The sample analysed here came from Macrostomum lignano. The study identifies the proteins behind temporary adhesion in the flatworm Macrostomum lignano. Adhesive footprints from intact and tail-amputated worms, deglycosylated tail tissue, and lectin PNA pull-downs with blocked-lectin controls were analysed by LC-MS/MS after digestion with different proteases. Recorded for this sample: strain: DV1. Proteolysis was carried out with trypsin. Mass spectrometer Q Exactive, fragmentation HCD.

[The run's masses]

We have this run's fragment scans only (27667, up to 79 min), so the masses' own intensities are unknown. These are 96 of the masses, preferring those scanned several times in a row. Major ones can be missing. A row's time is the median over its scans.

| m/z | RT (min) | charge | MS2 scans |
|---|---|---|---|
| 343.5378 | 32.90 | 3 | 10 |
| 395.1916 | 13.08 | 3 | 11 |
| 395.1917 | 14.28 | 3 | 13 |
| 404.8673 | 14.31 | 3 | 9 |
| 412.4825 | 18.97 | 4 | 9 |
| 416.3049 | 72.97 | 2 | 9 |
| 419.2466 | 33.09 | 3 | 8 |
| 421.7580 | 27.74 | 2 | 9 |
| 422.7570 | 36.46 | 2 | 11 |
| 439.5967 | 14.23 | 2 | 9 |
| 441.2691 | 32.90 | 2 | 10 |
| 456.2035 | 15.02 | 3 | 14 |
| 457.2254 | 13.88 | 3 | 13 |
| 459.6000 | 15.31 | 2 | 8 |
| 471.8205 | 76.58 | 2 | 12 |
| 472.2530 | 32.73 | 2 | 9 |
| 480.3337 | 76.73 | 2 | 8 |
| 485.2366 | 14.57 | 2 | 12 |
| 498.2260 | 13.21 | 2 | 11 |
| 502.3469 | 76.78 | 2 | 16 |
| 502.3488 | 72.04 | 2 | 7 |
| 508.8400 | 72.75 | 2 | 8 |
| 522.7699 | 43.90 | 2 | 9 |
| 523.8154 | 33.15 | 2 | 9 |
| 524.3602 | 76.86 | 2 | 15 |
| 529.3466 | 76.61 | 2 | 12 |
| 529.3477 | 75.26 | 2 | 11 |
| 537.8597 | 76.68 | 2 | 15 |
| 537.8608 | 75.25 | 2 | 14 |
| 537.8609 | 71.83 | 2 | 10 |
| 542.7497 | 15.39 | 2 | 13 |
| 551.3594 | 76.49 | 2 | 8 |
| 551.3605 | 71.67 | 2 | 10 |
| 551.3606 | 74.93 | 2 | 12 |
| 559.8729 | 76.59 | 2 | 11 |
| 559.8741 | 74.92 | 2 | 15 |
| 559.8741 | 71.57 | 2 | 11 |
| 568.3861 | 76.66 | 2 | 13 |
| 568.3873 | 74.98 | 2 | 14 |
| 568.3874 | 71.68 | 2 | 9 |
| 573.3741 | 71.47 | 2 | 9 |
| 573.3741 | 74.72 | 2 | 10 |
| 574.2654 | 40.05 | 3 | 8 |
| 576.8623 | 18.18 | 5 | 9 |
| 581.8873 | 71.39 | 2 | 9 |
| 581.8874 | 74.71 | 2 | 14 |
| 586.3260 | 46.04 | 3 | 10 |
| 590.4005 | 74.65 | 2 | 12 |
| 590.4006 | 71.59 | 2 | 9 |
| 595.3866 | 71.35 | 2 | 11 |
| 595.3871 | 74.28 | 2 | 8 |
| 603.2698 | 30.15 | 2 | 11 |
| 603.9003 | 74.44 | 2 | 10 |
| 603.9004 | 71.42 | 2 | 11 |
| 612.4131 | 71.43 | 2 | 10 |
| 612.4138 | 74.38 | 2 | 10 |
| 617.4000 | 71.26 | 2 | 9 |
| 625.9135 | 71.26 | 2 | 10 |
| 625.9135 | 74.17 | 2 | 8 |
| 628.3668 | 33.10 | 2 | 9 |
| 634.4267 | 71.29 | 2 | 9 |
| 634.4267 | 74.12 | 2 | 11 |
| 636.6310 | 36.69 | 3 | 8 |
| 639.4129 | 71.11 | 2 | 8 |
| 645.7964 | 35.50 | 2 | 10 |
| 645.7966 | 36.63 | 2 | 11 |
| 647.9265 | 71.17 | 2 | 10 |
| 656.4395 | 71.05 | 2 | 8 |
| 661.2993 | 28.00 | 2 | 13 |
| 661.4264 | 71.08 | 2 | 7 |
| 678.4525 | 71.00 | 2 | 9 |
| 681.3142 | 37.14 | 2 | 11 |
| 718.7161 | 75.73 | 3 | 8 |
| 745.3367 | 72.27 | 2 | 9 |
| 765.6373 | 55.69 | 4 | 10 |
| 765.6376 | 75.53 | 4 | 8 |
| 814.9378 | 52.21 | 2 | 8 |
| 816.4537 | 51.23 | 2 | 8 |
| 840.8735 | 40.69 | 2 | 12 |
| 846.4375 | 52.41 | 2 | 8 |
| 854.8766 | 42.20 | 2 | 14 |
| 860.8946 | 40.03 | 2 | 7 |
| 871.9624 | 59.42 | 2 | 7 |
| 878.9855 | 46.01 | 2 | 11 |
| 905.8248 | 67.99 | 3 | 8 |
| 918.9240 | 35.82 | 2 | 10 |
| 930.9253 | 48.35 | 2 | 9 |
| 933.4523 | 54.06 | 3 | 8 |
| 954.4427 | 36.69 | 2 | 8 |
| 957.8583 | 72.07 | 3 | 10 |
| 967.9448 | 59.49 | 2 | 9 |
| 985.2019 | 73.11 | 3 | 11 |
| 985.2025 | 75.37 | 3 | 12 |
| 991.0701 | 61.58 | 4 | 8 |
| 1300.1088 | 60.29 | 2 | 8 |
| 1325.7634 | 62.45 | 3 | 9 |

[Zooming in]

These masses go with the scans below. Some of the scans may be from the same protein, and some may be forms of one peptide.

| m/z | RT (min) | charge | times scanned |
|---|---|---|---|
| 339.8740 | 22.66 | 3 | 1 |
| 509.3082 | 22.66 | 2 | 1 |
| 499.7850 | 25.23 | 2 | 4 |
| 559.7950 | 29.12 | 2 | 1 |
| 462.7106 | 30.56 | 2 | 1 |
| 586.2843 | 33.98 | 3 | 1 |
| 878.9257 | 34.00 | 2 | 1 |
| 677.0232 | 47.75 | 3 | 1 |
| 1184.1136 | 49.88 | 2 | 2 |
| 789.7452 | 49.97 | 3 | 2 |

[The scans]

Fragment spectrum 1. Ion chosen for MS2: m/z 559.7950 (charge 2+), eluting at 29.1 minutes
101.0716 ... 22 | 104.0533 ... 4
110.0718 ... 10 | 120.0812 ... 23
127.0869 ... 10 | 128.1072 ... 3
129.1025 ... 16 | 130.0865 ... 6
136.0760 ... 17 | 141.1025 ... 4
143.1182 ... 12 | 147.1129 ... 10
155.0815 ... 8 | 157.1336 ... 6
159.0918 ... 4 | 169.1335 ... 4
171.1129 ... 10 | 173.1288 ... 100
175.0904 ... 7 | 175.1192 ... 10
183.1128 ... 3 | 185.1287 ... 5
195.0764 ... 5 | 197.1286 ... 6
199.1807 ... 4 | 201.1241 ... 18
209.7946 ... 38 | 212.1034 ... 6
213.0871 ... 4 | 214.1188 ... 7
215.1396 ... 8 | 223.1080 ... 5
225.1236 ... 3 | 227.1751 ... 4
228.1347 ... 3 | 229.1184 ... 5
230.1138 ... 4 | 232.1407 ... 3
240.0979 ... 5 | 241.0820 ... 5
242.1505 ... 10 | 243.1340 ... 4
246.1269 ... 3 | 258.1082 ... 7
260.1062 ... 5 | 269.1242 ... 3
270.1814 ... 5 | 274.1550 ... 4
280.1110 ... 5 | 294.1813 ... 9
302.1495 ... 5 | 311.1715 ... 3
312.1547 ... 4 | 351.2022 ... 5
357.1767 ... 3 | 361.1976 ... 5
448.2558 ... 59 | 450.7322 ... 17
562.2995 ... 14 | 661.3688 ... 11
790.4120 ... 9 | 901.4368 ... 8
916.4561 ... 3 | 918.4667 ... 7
What it could be: {"SLQEVNPGFK": "99%"}
Protein: Arginase (A0A1I8GWE2)
What each peak is: immonium Q at 101.0716; immonium F at 120.0812; internal PG-CO at 127.0869; y1-H2O at 129.1025; y1-NH3 at 130.0865; y1 at 147.1129; internal PG at 155.0815; a2 at 173.1288; b2-H2O at 183.1128; b2 at 201.1241; internal NP at 212.1034; internal VN at 214.1188; internal EV at 229.1184; internal QE-CO at 230.1138; internal QE-H2O at 240.0979; internal LQ at 242.1505; internal QE at 258.1082; internal NPG at 269.1242; y2 at 294.1813; internal PGF at 302.1495; b3-H2O at 311.1715; b3-NH3 at 312.1547; y3 at 351.2022; internal QEV at 357.1767; y4 at 448.2558; y8-H2O²⁺ at 450.7322; y5 at 562.2995; y6 at 661.3688; y7 at 790.4120; y8-NH3 at 901.4368; y8 at 918.4667

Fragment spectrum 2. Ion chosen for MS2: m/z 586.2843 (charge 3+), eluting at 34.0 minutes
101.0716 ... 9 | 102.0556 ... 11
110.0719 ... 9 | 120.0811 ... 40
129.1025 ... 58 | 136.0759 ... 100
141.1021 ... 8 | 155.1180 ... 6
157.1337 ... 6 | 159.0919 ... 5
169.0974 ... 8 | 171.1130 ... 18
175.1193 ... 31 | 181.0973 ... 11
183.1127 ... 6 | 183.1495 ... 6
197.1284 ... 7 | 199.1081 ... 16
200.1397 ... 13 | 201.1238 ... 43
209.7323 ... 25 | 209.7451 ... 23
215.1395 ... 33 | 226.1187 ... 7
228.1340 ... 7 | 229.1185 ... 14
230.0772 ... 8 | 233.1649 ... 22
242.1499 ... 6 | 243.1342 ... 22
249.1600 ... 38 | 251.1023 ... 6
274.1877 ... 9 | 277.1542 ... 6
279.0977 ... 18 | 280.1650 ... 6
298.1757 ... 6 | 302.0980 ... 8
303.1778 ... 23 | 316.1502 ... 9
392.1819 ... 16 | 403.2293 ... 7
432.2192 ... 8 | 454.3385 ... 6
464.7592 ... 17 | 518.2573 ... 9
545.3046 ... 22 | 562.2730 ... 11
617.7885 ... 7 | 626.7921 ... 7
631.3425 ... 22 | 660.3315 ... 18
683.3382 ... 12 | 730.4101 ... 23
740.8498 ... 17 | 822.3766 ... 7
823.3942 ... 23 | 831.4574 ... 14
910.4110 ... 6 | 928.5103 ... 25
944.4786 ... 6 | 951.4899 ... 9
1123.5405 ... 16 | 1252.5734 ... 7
What it could be: {"IYDLEGDKYDLEQR": "99%"}
Protein: Troponin T (BOX15_Mlig013920g2, A0A267DAM4)
What each peak is: immonium Q at 101.0716; immonium E at 102.0556; immonium Y at 136.0759; y1 at 175.1193; a2 at 249.1600; b2 at 277.1542; internal EGD at 302.0980; y2 at 303.1778; b3 at 392.1819; y3 at 432.2192; y4 at 545.3046; y9²⁺ at 562.2730; y10-H2O²⁺ at 617.7885; y10²⁺ at 626.7921; y5 at 660.3315; y11²⁺ at 683.3382; y12²⁺ at 740.8498; y13²⁺ at 822.3766; y6 at 823.3942; y7 at 951.4899; y9 at 1123.5405; y10 at 1252.5734

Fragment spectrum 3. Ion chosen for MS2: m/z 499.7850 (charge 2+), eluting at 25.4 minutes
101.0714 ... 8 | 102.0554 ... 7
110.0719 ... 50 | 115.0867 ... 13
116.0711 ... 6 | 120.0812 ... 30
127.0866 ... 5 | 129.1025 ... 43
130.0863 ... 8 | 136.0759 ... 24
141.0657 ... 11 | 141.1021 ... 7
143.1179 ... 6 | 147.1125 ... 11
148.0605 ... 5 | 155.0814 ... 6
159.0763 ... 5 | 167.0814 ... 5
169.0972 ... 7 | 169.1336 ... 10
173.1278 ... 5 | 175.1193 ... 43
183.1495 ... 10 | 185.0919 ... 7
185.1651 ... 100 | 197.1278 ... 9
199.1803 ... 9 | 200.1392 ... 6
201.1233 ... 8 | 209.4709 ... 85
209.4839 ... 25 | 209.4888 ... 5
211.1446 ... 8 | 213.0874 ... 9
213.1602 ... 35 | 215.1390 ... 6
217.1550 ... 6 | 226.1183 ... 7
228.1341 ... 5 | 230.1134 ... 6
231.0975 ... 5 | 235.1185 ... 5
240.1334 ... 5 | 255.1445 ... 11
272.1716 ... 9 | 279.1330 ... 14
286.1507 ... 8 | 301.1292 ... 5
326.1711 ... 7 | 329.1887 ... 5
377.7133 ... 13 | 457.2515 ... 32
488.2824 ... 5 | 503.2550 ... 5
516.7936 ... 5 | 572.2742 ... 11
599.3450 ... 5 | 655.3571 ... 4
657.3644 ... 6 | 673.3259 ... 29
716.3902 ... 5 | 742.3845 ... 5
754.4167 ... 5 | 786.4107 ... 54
What it could be: {"VIITDQGPR": "99%"}
Protein: Troponin T (BOX15_Mlig013920g2, A0A267DAM4)
What each peak is: immonium Q at 101.0714; y1 at 175.1193; a2 at 185.1651; b2 at 213.1602; y2-NH3 at 255.1445; y2 at 272.1716; y3 at 329.1887; y4 at 457.2515; y5 at 572.2742; y6 at 673.3259; y7 at 786.4107

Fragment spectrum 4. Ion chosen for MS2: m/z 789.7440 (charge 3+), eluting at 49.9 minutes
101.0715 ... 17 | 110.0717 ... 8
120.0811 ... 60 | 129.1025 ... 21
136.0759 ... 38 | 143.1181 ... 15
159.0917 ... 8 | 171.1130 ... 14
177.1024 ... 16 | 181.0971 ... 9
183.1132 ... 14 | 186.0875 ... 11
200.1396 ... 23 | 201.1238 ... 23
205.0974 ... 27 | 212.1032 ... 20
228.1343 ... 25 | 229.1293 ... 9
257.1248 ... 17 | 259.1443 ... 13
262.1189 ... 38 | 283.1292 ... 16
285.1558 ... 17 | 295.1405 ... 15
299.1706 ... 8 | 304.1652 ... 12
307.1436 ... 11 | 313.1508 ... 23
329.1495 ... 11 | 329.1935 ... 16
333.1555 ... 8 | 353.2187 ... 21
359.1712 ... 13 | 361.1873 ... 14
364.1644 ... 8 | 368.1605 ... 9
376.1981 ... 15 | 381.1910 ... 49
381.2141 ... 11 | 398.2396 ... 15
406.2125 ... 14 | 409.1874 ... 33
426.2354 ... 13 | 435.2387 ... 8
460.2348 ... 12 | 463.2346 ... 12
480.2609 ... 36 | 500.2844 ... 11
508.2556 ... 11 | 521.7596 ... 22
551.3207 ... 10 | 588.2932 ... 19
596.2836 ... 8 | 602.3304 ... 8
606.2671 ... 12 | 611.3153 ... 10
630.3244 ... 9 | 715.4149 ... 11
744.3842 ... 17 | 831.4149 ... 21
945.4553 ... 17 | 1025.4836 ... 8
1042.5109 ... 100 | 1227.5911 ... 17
What it could be: {"QVGIIGFPTNLGQPNSGVQMGPR": "99%"}
Protein: Arginase (A0A1I8GWE2)
What each peak is: a1 at 101.0715; immonium F at 120.0811; a2 at 200.1396; b2 at 228.1343; b3 at 285.1558; internal PTN-H2O at 295.1405; internal LGQ at 299.1706; internal PTN at 313.1508; y3 at 329.1935; b4-NH3 at 381.2141; b4 at 398.2396; internal PTNL at 426.2354; y4 at 460.2348; y10²⁺ at 521.7596; b6-NH3 at 551.3207; y5 at 588.2932; internal PTNLGQ at 611.3153; b7 at 715.4149; y7 at 744.3842; y8 at 831.4149; y9 at 945.4553; y10-NH3 at 1025.4836; y10 at 1042.5109; y12 at 1227.5911

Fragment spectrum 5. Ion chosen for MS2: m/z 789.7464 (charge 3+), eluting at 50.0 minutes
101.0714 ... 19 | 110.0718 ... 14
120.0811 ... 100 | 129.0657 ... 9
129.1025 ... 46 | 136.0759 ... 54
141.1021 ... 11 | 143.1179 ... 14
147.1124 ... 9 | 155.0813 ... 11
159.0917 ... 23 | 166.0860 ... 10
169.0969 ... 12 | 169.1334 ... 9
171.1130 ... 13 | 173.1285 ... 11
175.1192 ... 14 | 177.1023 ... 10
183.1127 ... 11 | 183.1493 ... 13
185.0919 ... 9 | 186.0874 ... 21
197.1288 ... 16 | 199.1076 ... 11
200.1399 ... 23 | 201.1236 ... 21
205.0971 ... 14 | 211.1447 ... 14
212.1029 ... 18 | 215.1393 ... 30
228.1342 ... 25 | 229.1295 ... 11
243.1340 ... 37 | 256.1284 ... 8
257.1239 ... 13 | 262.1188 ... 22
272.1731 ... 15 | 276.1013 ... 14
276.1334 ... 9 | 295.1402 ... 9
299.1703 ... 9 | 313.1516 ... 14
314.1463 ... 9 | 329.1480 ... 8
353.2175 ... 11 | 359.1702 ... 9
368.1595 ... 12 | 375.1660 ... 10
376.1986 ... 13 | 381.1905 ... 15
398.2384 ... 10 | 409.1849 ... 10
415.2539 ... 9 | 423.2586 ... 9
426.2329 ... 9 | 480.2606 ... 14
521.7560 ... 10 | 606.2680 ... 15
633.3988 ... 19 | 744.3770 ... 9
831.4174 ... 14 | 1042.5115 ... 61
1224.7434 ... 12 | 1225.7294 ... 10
Same precursor as scan 4 and at about the same time. Recurring here: that scan's b2, b4, y7, y8, y10 and y10²⁺.
What it could be: {"QVGIIGFPTNLGQPNSGVQMGPR": "90%"}
Protein: Arginase (A0A1I8GWE2)
What each peak is: a1 at 101.0714; immonium F at 120.0811; y1 at 175.1192; a2 at 200.1399; b2 at 228.1342; y2 at 272.1731; internal PTN-H2O at 295.1402; internal LGQ at 299.1703; internal PTN at 313.1516; b4 at 398.2384; internal PTNL at 426.2329; y10²⁺ at 521.7560; y7 at 744.3770; y8 at 831.4174; y10 at 1042.5115

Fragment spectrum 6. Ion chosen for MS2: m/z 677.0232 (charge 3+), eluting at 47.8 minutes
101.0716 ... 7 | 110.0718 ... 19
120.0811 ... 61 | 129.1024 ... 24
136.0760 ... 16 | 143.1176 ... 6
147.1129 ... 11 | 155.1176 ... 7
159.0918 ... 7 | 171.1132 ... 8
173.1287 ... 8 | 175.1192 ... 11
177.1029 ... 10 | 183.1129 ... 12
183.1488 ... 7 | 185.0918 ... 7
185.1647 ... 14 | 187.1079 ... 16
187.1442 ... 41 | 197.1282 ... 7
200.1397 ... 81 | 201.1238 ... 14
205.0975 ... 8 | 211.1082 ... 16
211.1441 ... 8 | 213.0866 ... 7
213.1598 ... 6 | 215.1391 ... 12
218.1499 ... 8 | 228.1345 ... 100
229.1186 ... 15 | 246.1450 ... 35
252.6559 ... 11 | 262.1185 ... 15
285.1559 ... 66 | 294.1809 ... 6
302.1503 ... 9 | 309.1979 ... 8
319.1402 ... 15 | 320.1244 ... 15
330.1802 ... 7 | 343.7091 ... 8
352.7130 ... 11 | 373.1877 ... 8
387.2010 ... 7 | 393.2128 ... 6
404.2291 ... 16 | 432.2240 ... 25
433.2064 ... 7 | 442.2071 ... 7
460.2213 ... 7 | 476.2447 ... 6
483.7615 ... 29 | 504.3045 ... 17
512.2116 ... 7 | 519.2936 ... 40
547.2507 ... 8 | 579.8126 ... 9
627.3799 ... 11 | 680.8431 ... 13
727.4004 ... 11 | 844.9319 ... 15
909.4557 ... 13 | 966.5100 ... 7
What it could be: {"RPIHLSFDIDSLDPGFAK isolated at M+1": "90%"}
Protein: Arginase (A0A1I8GWE2)
What each peak is: immonium H at 110.0718; immonium F at 120.0811; y1-H2O at 129.1024; y1 at 147.1129; b3-H2O²⁺ at 175.1192; y3²⁺ at 183.1129; y2-H2O at 200.1397; y2-NH3 at 201.1238; y2 at 218.1499; b4²⁺ at 252.6559; internal PGF at 302.1503; b5²⁺ at 309.1979; b6-H2O²⁺ at 343.7091; b6²⁺ at 352.7130; internal PGFA at 373.1877; y4-H2O at 404.2291; b8²⁺ at 483.7615; b4 at 504.3045; y5 at 519.2936; b8 at 966.5100

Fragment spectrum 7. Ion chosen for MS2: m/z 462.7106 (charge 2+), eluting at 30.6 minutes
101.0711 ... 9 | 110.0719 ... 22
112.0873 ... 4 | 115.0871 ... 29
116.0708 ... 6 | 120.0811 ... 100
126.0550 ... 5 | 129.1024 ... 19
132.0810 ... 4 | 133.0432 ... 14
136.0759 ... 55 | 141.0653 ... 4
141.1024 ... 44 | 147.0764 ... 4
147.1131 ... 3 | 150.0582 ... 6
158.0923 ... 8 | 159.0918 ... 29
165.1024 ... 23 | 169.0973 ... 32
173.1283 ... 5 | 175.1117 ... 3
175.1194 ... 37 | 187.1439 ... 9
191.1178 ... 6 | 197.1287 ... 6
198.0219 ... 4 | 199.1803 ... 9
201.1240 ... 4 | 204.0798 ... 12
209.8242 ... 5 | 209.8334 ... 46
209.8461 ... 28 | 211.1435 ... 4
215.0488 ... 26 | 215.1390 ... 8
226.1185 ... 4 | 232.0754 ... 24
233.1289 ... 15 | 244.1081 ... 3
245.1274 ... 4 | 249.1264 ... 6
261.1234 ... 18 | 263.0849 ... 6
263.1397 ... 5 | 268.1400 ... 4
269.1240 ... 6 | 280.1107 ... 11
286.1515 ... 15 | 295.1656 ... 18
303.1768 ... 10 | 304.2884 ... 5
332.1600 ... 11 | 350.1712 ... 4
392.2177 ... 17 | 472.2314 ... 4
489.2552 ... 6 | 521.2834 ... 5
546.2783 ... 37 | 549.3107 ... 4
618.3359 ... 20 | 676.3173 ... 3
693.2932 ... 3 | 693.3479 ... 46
What it could be: {"AC[Carbamidomethyl]FGWQR": "99%"}
Protein: Arginase (A0A1I8GWE2)
What each peak is: immonium Q at 101.0711; immonium R-NH3 at 112.0873; immonium F at 120.0811; immonium C(cam) at 133.0432; y1-NH3 at 158.0923; immonium W at 159.0918; y1 at 175.1194; a2 at 204.0798; b2 at 232.0754; y2-NH3 at 286.1515; y2 at 303.1768; y3-NH3 at 472.2314; y3 at 489.2552; y4 at 546.2783; y5-NH3 at 676.3173; y5 at 693.3479

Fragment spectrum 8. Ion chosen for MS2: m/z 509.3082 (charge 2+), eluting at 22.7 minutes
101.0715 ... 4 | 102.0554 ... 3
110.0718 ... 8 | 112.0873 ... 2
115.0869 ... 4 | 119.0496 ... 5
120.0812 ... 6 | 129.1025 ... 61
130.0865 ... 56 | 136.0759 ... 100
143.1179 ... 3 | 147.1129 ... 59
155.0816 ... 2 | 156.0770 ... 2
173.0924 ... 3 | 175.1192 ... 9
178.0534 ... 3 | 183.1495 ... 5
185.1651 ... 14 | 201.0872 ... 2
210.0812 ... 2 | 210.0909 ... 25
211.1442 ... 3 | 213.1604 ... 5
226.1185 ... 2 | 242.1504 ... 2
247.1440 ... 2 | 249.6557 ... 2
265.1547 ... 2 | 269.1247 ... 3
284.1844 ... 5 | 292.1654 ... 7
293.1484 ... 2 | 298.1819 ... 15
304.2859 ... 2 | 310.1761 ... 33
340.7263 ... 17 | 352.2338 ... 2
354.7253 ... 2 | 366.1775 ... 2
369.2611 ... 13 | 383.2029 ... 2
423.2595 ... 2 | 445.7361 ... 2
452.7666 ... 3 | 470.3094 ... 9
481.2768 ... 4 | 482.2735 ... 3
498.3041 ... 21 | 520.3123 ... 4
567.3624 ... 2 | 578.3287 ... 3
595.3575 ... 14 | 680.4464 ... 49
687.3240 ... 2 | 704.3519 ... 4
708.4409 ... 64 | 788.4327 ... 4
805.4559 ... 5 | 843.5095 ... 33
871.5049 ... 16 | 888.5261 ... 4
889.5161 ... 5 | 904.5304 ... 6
What it could be: {"IVREPLYK": "99%"}
Protein: Arginase (A0A1I8GWE2)
What each peak is: immonium E at 102.0554; immonium R-NH3 at 112.0873; y1-H2O at 129.1025; y1-NH3 at 130.0865; immonium Y at 136.0759; y1 at 147.1129; internal PL-CO at 183.1495; a2 at 185.1651; internal PL at 211.1442; b2 at 213.1604; b4²⁺ at 249.6557; y2-H2O at 292.1654; y2-NH3 at 293.1484; b5²⁺ at 298.1819; y2 at 310.1761; b3-NH3 at 352.2338; b6²⁺ at 354.7253; b3 at 369.2611; internal REP at 383.2029; y3 at 423.2595; y7²⁺ at 452.7666; a4 at 470.3094; b4-NH3 at 481.2768; internal VREP at 482.2735; b4 at 498.3041; y4 at 520.3123; a5 at 567.3624; b5-NH3 at 578.3287; b5 at 595.3575; a6 at 680.4464; b6 at 708.4409; y6-NH3 at 788.4327; y6 at 805.4559; a7 at 843.5095; b7 at 871.5049; y7 at 904.5304

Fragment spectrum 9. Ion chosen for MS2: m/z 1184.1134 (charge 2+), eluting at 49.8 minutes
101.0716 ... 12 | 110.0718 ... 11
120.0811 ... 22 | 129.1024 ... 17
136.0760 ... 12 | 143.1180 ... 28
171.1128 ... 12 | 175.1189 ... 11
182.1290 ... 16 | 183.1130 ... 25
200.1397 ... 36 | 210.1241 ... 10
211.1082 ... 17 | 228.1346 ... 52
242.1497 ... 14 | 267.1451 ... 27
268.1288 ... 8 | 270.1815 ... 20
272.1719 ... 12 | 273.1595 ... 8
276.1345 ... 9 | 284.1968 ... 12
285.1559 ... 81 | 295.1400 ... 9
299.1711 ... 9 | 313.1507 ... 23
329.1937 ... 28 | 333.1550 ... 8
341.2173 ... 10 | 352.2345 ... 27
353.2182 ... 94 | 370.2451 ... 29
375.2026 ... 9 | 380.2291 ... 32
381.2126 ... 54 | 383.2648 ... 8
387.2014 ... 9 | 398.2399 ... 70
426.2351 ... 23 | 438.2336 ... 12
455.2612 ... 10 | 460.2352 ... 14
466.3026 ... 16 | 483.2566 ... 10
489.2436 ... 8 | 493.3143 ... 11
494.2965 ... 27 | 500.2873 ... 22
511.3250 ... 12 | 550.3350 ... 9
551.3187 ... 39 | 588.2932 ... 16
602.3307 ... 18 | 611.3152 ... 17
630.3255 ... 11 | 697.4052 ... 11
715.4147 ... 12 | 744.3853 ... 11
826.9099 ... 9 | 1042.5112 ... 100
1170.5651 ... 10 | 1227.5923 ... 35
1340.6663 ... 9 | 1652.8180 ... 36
Same neutral mass as scan 4, at another charge and at about the same time. The peaks in common include scan 4's b4, b7, y3, y4, y5, y7, y10 and y12.
What it could be: {"QVGIIGFPTNLGQPNSGVQMGPR": "99%"}
Protein: Arginase (A0A1I8GWE2)
What each peak is: a1 at 101.0716; immonium F at 120.0811; internal GI-CO at 143.1180; internal GI at 171.1128; y1 at 175.1189; a2 at 200.1397; b2-H2O at 210.1241; b2-NH3 at 211.1082; b2 at 228.1346; b3-H2O at 267.1451; b3-NH3 at 268.1288; internal VGI at 270.1815; y2 at 272.1719; internal GII at 284.1968; b3 at 285.1559; internal PTN-H2O at 295.1400; internal LGQ at 299.1711; internal PTN at 313.1507; y3 at 329.1937; internal GIIG at 341.2173; a4 at 370.2451; b4-H2O at 380.2291; b4-NH3 at 381.2126; internal VGII at 383.2648; b4 at 398.2399; internal PTNL at 426.2351; y4 at 460.2352; internal PTNLG at 483.2566; b5-H2O at 493.3143; b5-NH3 at 494.2965; b5 at 511.3250; b6-H2O at 550.3350; b6-NH3 at 551.3187; y5 at 588.2932; internal PTNLGQ at 611.3152; b7-H2O at 697.4052; b7 at 715.4147; y7 at 744.3853; y16²⁺ at 826.9099; y10 at 1042.5112; y11 at 1170.5651; y12 at 1227.5923; y13 at 1340.6663; y16 at 1652.8180

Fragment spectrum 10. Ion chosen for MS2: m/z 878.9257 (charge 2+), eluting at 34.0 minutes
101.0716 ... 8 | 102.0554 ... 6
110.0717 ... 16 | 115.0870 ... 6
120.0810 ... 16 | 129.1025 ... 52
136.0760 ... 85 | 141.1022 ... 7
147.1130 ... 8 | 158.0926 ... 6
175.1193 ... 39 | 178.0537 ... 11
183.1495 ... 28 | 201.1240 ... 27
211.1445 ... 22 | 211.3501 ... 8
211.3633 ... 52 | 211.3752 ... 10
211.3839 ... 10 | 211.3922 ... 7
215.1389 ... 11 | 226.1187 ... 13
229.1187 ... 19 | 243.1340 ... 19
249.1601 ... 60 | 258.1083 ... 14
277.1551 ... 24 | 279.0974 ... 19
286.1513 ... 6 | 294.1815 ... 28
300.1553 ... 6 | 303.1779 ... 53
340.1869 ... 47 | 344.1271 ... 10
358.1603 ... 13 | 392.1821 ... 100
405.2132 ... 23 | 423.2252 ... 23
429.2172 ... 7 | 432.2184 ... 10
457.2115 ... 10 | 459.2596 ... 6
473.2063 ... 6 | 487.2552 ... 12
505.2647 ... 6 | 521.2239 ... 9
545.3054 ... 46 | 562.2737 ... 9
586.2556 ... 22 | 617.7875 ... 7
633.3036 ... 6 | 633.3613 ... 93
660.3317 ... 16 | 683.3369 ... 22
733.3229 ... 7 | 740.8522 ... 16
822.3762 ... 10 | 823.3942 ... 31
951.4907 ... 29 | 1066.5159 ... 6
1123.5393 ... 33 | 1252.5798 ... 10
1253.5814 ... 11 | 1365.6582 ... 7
The same neutral mass as scan 2, at another charge and at about the same time. Shared peaks include scan 2's y6, y7, y9, y9²⁺, y10, y11²⁺, y12²⁺ and y13²⁺.
What it could be: {"IYDLEGDKYDLEQR": "99%"}
Protein: Troponin T (BOX15_Mlig013920g2, A0A267DAM4)
What each peak is: immonium Q at 101.0716; immonium E at 102.0554; immonium Y at 136.0760; y1-NH3 at 158.0926; y1 at 175.1193; internal DL-CO at 201.1240; internal LE-CO at 215.1389; internal DL at 229.1187; internal LE at 243.1340; a2 at 249.1601; internal EQ at 258.1083; b2 at 277.1551; internal YD at 279.0974; y2-NH3 at 286.1513; internal LEG at 300.1553; y2 at 303.1779; internal DLE at 358.1603; b3 at 392.1821; y3 at 432.2184; b4-H2O at 487.2552; b4 at 505.2647; internal YDLE at 521.2239; y4 at 545.3054; y9²⁺ at 562.2737; y10-H2O²⁺ at 617.7875; y5 at 660.3317; y11²⁺ at 683.3369; y12²⁺ at 740.8522; y13²⁺ at 822.3762; y6 at 823.3942; y7 at 951.4907; y8 at 1066.5159; y9 at 1123.5393; y10 at 1252.5798; y10 M+1 at 1253.5814; y11 at 1365.6582

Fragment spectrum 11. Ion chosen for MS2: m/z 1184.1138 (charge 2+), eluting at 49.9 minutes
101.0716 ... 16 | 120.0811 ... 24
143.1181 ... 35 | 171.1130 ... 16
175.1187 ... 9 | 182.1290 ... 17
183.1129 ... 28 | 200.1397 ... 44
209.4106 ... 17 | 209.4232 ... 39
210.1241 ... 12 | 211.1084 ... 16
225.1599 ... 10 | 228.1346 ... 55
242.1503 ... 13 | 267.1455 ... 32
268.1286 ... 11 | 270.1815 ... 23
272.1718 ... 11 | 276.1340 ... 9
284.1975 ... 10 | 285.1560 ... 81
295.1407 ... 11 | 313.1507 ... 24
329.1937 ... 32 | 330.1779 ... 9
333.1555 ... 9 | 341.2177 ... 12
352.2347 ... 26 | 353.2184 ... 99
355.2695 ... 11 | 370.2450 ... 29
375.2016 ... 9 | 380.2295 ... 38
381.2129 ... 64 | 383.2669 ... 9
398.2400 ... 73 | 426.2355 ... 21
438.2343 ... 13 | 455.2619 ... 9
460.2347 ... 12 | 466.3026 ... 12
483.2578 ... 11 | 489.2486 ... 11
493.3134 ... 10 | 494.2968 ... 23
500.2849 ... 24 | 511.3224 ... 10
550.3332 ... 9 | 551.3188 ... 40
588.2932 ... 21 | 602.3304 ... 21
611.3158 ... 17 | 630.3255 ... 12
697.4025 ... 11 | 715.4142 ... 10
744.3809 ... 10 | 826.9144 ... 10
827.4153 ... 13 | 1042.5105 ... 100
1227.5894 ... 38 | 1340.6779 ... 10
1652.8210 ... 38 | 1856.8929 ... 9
Same precursor as scan 9 and at about the same time. Recurring here: scan 9's y4, y5, y7, y10, y12, y13, y16 and y16²⁺.
What it could be: {"QVGIIGFPTNLGQPNSGVQMGPR": "99%"}
Protein: Arginase (A0A1I8GWE2)
What each peak is: a1 at 101.0716; immonium F at 120.0811; internal GI-CO at 143.1181; internal GI at 171.1130; y1 at 175.1187; a2 at 200.1397; b2-H2O at 210.1241; b2-NH3 at 211.1084; b2 at 228.1346; b3-H2O at 267.1455; b3-NH3 at 268.1286; internal VGI at 270.1815; y2 at 272.1718; internal GII at 284.1975; b3 at 285.1560; internal PTN-H2O at 295.1407; internal PTN at 313.1507; y3 at 329.1937; internal GIIG at 341.2177; a4 at 370.2450; b4-H2O at 380.2295; b4-NH3 at 381.2129; internal VGII at 383.2669; b4 at 398.2400; internal PTNL at 426.2355; y4 at 460.2347; internal PTNLG at 483.2578; b5-H2O at 493.3134; b5-NH3 at 494.2968; b5 at 511.3224; b6-H2O at 550.3332; b6-NH3 at 551.3188; y5 at 588.2932; internal PTNLGQ at 611.3158; b7-H2O at 697.4025; b7 at 715.4142; y7 at 744.3809; y16²⁺ at 826.9144; y16²⁺ M+1 at 827.4153; y10 at 1042.5105; y12 at 1227.5894; y13 at 1340.6779; y16 at 1652.8210; y18 at 1856.8929

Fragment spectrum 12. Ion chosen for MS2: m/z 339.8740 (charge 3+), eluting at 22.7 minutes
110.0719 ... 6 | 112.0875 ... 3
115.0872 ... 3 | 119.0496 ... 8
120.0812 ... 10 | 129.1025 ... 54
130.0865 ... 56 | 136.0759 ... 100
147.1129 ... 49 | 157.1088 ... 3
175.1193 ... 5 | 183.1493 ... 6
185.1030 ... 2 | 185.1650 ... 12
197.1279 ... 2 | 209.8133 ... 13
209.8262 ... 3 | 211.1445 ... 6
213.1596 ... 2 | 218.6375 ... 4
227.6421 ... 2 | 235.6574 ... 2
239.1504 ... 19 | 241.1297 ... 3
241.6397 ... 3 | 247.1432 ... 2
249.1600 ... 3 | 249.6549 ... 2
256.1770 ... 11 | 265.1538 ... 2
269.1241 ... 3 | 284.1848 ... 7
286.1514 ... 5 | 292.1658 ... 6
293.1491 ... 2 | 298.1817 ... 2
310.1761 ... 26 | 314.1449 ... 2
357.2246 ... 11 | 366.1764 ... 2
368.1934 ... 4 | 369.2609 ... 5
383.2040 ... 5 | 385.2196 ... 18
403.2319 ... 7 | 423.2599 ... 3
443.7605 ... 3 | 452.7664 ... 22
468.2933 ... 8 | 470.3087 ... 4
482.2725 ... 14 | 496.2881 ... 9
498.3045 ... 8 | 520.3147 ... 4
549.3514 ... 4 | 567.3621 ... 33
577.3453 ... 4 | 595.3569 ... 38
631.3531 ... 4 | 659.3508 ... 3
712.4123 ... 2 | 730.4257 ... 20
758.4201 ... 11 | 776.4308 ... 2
The same neutral mass as scan 8, at another charge and at about the same time. Recurring here: scan 8's b4²⁺, b5, b5²⁺, y1, y2, y3, y4 and y7²⁺.
What it could be: {"IVREPLYK": "99%"}
Protein: Arginase (A0A1I8GWE2)
What each peak is: immonium R-NH3 at 112.0875; y1-H2O at 129.1025; y1-NH3 at 130.0865; immonium Y at 136.0759; y1 at 147.1129; internal PL-CO at 183.1493; a2 at 185.1650; internal PL at 211.1445; b2 at 213.1596; b4²⁺ at 249.6549; internal VR at 256.1770; internal RE at 286.1514; y2-H2O at 292.1658; y2-NH3 at 293.1491; b5²⁺ at 298.1817; y2 at 310.1761; b3 at 369.2609; internal REP at 383.2040; internal VRE at 385.2196; y6²⁺ at 403.2319; y3 at 423.2599; y7-H2O²⁺ at 443.7605; y7²⁺ at 452.7664; a4 at 470.3087; internal VREP at 482.2725; internal REPL at 496.2881; b4 at 498.3045; y4 at 520.3147; a5 at 567.3621; b5-H2O at 577.3453; b5 at 595.3569

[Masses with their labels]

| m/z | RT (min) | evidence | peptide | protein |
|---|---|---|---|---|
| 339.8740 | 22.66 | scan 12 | IVREPLYK | Arginase (A0A1I8GWE2) |
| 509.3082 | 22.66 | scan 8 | IVREPLYK | Arginase (A0A1I8GWE2) |
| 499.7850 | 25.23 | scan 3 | VIITDQGPR | Troponin T (A0A267DAM4) |
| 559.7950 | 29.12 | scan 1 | SLQEVNPGFK | Arginase (A0A1I8GWE2) |
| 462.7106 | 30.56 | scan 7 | AC[Carbamidomethyl]FGWQR | Arginase (A0A1I8GWE2) |
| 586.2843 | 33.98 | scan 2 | IYDLEGDKYDLEQR | Troponin T (A0A267DAM4) |
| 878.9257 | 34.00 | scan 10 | IYDLEGDKYDLEQR | Troponin T (A0A267DAM4) |
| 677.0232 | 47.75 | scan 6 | RPIHLSFDIDSLDPGFAK isolated at M+1 | Arginase (A0A1I8GWE2) |
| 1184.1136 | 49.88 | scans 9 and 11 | QVGIIGFPTNLGQPNSGVQMGPR | Arginase (A0A1I8GWE2) |
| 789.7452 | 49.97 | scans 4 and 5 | QVGIIGFPTNLGQPNSGVQMGPR | Arginase (A0A1I8GWE2) |

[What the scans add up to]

- Scans 1, 4, 5, 6, 7, 8, 9, 11 and 12: 5 peptides of Arginase (A0A1I8GWE2). These scans cover residues 37-67, 256-283 and 342-348 of its 376 residues.
- Scans 2, 3 and 10: 2 peptides of Troponin T (BOX15_Mlig013920g2, A0A267DAM4). These scans cover residues 220-233 and 321-329 of its 357 residues.